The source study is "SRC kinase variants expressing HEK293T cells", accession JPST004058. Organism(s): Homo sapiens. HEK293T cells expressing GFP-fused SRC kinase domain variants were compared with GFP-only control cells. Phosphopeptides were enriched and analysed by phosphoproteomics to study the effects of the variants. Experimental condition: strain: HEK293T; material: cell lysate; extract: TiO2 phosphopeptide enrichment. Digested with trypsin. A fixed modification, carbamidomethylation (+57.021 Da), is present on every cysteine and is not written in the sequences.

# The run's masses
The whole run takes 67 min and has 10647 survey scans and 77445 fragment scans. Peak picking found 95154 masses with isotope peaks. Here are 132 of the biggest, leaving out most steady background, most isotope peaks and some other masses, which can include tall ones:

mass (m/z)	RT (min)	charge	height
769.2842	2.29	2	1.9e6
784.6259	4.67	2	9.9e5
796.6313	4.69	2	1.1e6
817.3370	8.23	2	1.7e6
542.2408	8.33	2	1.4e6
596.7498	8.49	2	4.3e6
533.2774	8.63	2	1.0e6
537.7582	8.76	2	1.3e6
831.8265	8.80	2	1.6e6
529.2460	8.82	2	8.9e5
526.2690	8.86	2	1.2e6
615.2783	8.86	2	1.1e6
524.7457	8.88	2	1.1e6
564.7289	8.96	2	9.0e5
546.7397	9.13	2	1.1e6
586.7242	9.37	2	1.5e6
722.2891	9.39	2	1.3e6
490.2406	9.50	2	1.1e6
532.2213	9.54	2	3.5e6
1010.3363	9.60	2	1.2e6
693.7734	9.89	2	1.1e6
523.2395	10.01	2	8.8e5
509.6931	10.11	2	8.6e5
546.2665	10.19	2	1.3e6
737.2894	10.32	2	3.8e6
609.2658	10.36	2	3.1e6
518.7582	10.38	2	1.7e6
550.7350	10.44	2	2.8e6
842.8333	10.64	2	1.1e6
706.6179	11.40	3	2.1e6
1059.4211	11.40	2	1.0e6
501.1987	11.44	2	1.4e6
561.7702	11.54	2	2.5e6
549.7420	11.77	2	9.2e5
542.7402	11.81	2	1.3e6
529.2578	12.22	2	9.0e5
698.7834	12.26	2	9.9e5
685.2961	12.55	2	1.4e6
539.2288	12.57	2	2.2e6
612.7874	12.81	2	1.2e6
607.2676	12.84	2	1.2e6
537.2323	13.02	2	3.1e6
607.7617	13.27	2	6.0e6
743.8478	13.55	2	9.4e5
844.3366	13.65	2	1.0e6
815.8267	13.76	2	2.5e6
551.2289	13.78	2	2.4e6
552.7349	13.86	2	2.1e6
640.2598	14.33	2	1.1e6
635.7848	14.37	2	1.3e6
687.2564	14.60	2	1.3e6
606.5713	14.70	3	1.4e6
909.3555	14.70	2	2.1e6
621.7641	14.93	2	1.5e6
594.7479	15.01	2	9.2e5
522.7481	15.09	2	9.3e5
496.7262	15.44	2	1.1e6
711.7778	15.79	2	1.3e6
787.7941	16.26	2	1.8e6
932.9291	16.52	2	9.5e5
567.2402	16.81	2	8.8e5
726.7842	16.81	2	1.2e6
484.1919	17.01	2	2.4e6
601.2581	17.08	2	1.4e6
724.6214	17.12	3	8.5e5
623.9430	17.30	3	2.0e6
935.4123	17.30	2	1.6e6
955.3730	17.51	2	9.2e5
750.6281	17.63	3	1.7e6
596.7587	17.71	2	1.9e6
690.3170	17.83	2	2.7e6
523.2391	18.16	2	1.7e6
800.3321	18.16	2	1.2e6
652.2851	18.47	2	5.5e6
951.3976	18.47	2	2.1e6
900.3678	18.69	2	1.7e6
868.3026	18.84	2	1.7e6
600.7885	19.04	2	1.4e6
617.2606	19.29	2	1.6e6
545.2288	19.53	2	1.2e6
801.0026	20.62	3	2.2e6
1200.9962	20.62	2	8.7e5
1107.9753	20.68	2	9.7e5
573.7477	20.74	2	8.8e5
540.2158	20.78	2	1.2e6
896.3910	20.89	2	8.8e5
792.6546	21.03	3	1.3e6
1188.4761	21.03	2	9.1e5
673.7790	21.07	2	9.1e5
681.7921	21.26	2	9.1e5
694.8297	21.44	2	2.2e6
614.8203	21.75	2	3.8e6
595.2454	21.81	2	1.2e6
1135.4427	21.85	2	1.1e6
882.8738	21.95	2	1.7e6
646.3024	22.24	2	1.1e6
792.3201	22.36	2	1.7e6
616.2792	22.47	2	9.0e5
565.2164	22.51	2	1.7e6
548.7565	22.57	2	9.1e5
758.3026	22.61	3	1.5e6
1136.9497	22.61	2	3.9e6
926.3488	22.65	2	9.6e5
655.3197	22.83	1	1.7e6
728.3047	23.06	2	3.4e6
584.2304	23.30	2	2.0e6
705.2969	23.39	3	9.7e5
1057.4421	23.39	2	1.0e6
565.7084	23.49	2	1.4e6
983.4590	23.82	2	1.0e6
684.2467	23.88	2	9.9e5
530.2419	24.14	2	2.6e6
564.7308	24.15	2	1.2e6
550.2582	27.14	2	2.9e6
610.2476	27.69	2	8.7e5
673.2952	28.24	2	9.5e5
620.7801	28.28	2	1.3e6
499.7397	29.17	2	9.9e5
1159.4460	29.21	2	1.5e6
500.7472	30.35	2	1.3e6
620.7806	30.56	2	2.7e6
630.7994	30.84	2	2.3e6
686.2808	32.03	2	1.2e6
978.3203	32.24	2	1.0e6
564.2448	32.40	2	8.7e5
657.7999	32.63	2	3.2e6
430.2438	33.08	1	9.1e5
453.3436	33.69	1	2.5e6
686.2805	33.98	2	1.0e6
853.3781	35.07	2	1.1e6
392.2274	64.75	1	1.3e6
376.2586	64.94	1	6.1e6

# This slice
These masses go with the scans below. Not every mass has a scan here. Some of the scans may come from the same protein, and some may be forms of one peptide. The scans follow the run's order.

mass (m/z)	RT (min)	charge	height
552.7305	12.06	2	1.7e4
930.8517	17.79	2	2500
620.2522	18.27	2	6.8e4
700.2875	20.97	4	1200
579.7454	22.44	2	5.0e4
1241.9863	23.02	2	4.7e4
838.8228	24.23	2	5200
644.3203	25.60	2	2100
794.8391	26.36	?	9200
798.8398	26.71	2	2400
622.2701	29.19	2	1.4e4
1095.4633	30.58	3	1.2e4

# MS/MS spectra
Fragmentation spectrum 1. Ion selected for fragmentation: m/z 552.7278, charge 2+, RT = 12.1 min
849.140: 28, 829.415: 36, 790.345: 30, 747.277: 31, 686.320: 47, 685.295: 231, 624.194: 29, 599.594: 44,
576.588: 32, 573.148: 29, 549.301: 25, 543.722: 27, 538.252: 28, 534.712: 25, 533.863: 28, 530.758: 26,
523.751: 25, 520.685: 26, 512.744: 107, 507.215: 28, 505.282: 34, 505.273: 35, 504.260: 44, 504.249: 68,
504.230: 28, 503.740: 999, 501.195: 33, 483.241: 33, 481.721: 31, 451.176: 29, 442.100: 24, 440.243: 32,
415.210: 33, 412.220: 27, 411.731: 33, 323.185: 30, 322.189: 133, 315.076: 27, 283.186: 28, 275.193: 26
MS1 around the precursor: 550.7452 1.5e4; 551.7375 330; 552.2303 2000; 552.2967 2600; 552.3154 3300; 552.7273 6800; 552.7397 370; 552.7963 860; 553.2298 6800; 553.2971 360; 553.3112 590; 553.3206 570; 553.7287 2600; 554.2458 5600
Annotation:
322.189,y2 +FR
685.295,b6-H3PO4
503.740,p-H3PO4++
543.722,p-H2O++
Candidate sequences: {"S[Phospho]RTDQDFR": "45%", "SRT[Phospho]DQDFR": "15%", "none of these": "40%"}
From: RNA-binding protein 6 (RBM6, P78332), if the peptide is right

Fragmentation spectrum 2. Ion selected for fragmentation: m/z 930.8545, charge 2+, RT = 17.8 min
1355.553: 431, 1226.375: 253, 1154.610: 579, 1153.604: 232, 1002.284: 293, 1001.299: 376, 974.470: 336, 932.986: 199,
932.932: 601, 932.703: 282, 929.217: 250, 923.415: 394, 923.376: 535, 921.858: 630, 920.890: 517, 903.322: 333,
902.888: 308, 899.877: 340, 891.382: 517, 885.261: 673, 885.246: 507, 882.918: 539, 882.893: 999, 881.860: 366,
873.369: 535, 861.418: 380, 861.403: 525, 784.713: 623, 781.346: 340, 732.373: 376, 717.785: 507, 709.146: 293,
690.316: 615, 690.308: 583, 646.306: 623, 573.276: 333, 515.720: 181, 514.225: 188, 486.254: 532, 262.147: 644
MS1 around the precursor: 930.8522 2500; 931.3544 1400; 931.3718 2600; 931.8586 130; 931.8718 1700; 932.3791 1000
Annotation:
732.373,y7
861.418,y8 +E
885.261,b7
1226.375,b10 +DEP
881.860,p-H3PO4++
921.858,p-H2O++
Candidate sequences: {"RSDDS[Phospho]DEDEPCAISGK": "70%", "RS[Phospho]DDSDEDEPCAISGK": "20%"}
From: Rho GTPase-activating protein 7 (DLC1, Q96QB1)

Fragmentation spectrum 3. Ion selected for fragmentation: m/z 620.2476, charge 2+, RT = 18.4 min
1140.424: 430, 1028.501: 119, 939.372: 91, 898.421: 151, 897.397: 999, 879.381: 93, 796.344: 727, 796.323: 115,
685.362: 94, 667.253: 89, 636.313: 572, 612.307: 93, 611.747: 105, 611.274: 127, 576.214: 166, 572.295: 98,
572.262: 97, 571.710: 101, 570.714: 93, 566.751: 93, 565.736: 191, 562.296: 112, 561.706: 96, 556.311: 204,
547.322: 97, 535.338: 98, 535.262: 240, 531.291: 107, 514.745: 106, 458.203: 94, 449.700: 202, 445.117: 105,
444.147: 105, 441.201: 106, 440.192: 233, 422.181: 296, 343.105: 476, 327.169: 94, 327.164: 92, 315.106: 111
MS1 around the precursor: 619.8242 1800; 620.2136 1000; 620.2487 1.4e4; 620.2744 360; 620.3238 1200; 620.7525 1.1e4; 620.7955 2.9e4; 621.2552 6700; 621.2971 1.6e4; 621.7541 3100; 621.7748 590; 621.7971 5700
Annotation:
422.181,y3 +CSR
535.262,y4 +I
636.313,y5 +T
796.344,y6 +C
897.397,y7 +T
1140.424,y8 +Y[Phospho]
570.714,y8++
343.105,b2 +VY[Phospho]
879.381,y7-H2O
440.192,y7-H2O++
561.706,y8-H2O++
315.106,a2
Candidate sequences: {"VY[Phospho]TCTICSR": "99%"}
From: Zinc finger protein 384 (ZNF384, Q8TF68)

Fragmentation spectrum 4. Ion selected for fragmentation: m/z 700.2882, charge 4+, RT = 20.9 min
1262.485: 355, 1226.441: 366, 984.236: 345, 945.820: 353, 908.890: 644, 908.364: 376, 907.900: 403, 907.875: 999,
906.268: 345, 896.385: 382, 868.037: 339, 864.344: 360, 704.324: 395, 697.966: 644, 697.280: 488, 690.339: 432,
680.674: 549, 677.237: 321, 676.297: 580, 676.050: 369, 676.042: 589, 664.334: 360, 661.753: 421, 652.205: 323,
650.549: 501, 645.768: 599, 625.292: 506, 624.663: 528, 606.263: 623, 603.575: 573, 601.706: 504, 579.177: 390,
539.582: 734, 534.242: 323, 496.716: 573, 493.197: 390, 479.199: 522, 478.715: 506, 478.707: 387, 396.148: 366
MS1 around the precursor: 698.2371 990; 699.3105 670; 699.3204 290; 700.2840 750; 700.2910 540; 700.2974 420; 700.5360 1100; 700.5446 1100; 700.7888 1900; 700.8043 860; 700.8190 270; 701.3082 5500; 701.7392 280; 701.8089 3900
Annotation:
534.242,y4
496.716,y8++
907.875,y15++
Candidate sequences: {"VTRS[Phospho]PS[Phospho]PVPQEEHSDPEMTEEEK": "50%", "none of these": "50%"}
From: Arginine/serine-rich protein PNISR (PNISR, Q8TF01), if the peptide is right

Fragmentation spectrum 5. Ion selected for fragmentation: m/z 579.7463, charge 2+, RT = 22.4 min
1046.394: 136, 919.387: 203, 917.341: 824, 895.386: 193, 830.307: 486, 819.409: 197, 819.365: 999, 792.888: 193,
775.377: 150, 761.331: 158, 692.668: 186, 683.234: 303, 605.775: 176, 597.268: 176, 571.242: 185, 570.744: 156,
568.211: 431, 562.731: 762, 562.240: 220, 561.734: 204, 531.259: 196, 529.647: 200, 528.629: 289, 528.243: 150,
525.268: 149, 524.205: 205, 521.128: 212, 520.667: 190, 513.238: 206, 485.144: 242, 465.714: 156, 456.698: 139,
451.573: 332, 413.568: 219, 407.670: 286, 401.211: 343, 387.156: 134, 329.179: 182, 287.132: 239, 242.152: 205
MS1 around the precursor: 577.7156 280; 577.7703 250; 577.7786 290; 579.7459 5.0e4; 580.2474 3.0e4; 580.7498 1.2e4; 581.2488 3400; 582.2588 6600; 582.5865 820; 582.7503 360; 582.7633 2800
Annotation:
401.211,y3 +PER
568.211,y4 +S[Phospho]
683.234,y5 +D
830.307,y6 +F
917.341,y7 +S
242.152,b2 +LQ
329.179,b3 +S
287.132,y2-NH3
819.365,y7-H3PO4
570.744,p-H2O++
571.242,p-NH3++
Candidate sequences: {"LQSFDS[Phospho]PER": "99%"}
From: RNA-binding protein 6 (RBM6, P78332)

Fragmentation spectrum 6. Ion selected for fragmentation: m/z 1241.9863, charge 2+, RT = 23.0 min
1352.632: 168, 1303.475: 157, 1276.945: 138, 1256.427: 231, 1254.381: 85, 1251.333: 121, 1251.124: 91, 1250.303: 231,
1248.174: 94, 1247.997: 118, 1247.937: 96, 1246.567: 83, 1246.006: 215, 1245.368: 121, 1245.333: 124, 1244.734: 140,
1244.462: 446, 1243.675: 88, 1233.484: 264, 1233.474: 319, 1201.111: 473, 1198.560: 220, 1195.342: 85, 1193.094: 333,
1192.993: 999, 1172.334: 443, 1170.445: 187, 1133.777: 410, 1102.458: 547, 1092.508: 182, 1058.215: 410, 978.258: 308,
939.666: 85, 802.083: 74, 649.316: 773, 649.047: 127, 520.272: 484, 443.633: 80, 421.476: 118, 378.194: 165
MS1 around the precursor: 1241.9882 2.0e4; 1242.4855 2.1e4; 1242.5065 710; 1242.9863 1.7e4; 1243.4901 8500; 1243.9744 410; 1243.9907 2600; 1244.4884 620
Annotation:
378.194,y4
520.272,y6 +AA
649.316,y7 +E
1092.508,y11
1192.993,p-H3PO4++
1233.474,p-NH3++
Candidate sequences: {"S[Phospho]KFDSDEEEEDTENVEAASSGK": "50%", "SKFDS[Phospho]DEEEEDTENVEAASSGK": "5%", "none of these": "45%"}
From: Arginine/serine-rich protein PNISR (PNISR, Q8TF01), if the peptide is right

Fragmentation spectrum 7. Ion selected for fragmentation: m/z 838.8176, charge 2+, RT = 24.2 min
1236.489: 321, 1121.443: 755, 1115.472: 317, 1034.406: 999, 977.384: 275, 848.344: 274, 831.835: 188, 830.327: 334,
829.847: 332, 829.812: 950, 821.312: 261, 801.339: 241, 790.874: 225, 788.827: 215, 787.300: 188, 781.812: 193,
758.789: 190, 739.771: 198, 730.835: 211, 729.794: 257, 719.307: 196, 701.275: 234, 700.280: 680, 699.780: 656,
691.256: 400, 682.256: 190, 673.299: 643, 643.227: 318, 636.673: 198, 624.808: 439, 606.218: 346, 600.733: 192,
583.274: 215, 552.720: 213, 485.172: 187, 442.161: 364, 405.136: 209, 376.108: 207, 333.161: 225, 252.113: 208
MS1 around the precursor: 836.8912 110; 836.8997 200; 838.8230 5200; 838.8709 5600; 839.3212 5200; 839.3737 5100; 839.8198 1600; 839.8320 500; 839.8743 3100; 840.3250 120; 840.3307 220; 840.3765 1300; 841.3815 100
Annotation:
606.218,y4
719.307,y5 +L
848.344,y6 +E
977.384,y7 +E
1034.406,y8 +G
1121.443,y9 +S
699.780,y11++ +YN
442.161,b3 +YDY
643.227,b5 +NS
830.327,y6-H2O
691.256,y11-NH3++
682.256,b6-H2O
829.812,p-H2O++
700.280,y11++ 13C
Candidate sequences: {"YDYNSGEELESY[Phospho]K": "90%"}
From: Serine-threonine kinase receptor-associated protein (STRAP, Q9Y3F4)

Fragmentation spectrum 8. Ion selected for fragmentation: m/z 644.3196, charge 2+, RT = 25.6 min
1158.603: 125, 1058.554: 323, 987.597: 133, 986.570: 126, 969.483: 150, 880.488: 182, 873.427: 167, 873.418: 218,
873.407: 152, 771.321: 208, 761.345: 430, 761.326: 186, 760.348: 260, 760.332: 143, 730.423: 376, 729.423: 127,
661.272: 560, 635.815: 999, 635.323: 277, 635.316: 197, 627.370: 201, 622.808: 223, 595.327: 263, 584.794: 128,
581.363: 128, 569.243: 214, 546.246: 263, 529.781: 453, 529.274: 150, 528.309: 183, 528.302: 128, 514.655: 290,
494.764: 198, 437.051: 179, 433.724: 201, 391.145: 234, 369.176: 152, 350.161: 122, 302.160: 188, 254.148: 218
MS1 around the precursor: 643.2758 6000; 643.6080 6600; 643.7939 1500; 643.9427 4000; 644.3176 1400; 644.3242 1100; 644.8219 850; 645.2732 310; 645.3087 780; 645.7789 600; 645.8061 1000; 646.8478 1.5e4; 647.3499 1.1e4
Annotation:
546.246,y3 +RY[Phospho]K
661.272,y4 +D
760.332,y5 +V
873.427,y6 +L
529.274,y8++ +AL
1158.603,y9 +T
528.302,b5
627.370,b6 +V
969.483,y7-NH3
880.488,b8-H2O
595.327,p-H3PO4++
635.316,p-H2O++
635.815,p-NH3++
Candidate sequences: {"ETALLVDRY[Phospho]K": "99%"}
From: Cleavage stimulation factor subunit 3 (CSTF3, Q12996)

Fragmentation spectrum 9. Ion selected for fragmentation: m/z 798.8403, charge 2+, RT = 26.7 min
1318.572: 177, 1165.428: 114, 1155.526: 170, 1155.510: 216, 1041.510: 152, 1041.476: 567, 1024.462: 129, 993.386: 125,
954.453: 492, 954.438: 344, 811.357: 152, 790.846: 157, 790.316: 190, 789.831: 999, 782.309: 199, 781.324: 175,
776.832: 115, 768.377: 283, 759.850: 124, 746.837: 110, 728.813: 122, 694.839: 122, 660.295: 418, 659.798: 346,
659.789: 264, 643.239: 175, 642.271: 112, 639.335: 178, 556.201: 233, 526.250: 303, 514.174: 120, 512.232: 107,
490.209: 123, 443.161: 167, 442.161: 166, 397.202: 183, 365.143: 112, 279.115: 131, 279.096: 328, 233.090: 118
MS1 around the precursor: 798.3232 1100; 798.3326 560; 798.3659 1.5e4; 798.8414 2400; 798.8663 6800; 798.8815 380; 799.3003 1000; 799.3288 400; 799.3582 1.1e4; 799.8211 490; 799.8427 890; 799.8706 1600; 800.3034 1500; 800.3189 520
Compared with scan 7, the neutral mass is about 79.95 Da lighter. Recurring here: scan 7's b3 and b5. Moved by the same mass, divided by the ion's charge: that scan's y4 to 526.250, y6 to 768.377, y8 to 954.438, y9 to 1041.476, y11++ to 659.798.
Annotation:
397.202,y3 +SYK
526.250,y4 +E
639.335,y5 +L
768.377,y6 +E
954.438,y8 +GE
1041.476,y9 +S
1155.510,y10 +N
1318.572,y11 +Y
659.798,y11++
279.096,b2 +YD
442.161,b3 +Y
556.201,b4 +N
643.239,b5 +S
1024.462,y9-NH3
512.232,y9-H2O++
789.831,p-H2O++
790.316,p-NH3++
365.143,int(YNS)
660.295,y11++ 13C
Candidate sequences: {"YDYNSGEELESYK": "99%"}
From: Serine-threonine kinase receptor-associated protein (STRAP, Q9Y3F4)

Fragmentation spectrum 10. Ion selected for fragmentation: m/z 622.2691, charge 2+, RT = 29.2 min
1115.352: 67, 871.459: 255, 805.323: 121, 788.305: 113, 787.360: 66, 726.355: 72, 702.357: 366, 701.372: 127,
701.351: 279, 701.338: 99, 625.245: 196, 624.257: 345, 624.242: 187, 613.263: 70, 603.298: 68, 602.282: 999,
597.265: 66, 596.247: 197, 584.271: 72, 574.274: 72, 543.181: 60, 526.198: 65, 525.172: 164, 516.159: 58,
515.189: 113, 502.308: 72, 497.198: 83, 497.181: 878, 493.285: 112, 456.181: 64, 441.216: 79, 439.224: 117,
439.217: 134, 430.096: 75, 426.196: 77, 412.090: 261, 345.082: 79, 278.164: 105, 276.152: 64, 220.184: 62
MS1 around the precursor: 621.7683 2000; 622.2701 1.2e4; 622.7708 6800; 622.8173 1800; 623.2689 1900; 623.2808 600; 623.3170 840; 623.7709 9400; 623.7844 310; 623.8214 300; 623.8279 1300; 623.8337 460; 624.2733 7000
Annotation:
276.152,y2 +EK
439.217,y3 +Y
602.282,y4 +Y
701.351,y5 +V
871.459,y7 +GI
430.096,b3 +EY[Phospho]G
543.181,b4 +I
805.323,b6 +VY
584.271,y4-H2O
412.090,b3-H2O
525.172,b4-H2O
624.242,b5-H2O
345.082,a2
515.189,a4
613.263,p-H2O++
Candidate sequences: {"EY[Phospho]GIVYYEK": "99%"}
From: Phosphatidylinositol 3-kinase catalytic subunit type 3 (PIK3C3, Q8NEB9)

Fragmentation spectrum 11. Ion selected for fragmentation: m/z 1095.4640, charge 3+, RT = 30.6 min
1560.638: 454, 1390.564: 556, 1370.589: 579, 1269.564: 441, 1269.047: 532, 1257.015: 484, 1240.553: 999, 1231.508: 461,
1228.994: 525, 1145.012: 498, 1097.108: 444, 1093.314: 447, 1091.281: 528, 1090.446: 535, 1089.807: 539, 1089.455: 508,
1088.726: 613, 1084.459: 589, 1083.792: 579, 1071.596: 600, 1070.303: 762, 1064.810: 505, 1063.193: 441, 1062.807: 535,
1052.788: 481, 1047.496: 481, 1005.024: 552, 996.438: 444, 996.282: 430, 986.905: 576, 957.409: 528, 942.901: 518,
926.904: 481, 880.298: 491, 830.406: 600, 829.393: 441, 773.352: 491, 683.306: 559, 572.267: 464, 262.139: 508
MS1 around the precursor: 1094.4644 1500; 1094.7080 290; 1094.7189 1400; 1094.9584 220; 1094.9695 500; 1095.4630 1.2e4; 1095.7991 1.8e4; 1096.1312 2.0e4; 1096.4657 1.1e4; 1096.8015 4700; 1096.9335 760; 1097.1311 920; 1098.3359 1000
Annotation:
262.139,y2 +DK
829.393,y7
1257.015,y21++
1370.589,y24++ +GVA
1390.564,b25++
683.306,b7-H2O
1560.638,b28-H2O++
1062.807,p-H3PO4+++
1089.455,p-H2O+++
Candidate sequences: {"EGETQGVAFEHESPADFQNSQS[Phospho]PVQDQDK": "35%", "EGETQGVAFEHES[Phospho]PADFQNSQSPVQDQDK": "15%", "EGETQGVAFEHESPADFQNS[Phospho]QSPVQDQDK": "10%", "none of these": "40%"}
From: RNA-binding protein 6 (RBM6, P78332), if the peptide is right

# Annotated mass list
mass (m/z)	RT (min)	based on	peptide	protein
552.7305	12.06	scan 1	S[Phospho]RTDQDFR (only a guess)	RBM6, if the peptide is right
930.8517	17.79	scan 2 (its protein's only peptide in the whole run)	RSDDS[Phospho]DEDEPCAISGK (site uncertain)	DLC1 (rests on one peptide)
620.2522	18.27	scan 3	VY[Phospho]TCTICSR	ZNF384
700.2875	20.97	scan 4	VTRS[Phospho]PS[Phospho]PVPQEEHSDPEMTEEEK (uncertain)	PNISR, if the peptide is right
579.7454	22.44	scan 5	LQSFDS[Phospho]PER	RBM6
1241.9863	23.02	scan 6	S[Phospho]KFDSDEEEEDTENVEAASSGK (uncertain)	PNISR, if the peptide is right
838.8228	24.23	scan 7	YDYNSGEELESY[Phospho]K	STRAP
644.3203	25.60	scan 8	ETALLVDRY[Phospho]K	CSTF3
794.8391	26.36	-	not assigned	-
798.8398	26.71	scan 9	YDYNSGEELESYK	STRAP
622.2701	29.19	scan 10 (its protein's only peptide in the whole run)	EY[Phospho]GIVYYEK	PIK3C3 (rests on one peptide)
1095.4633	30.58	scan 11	EGETQGVAFEHESPADFQNSQS[Phospho]PVQDQDK (only a guess)	RBM6, if the peptide is right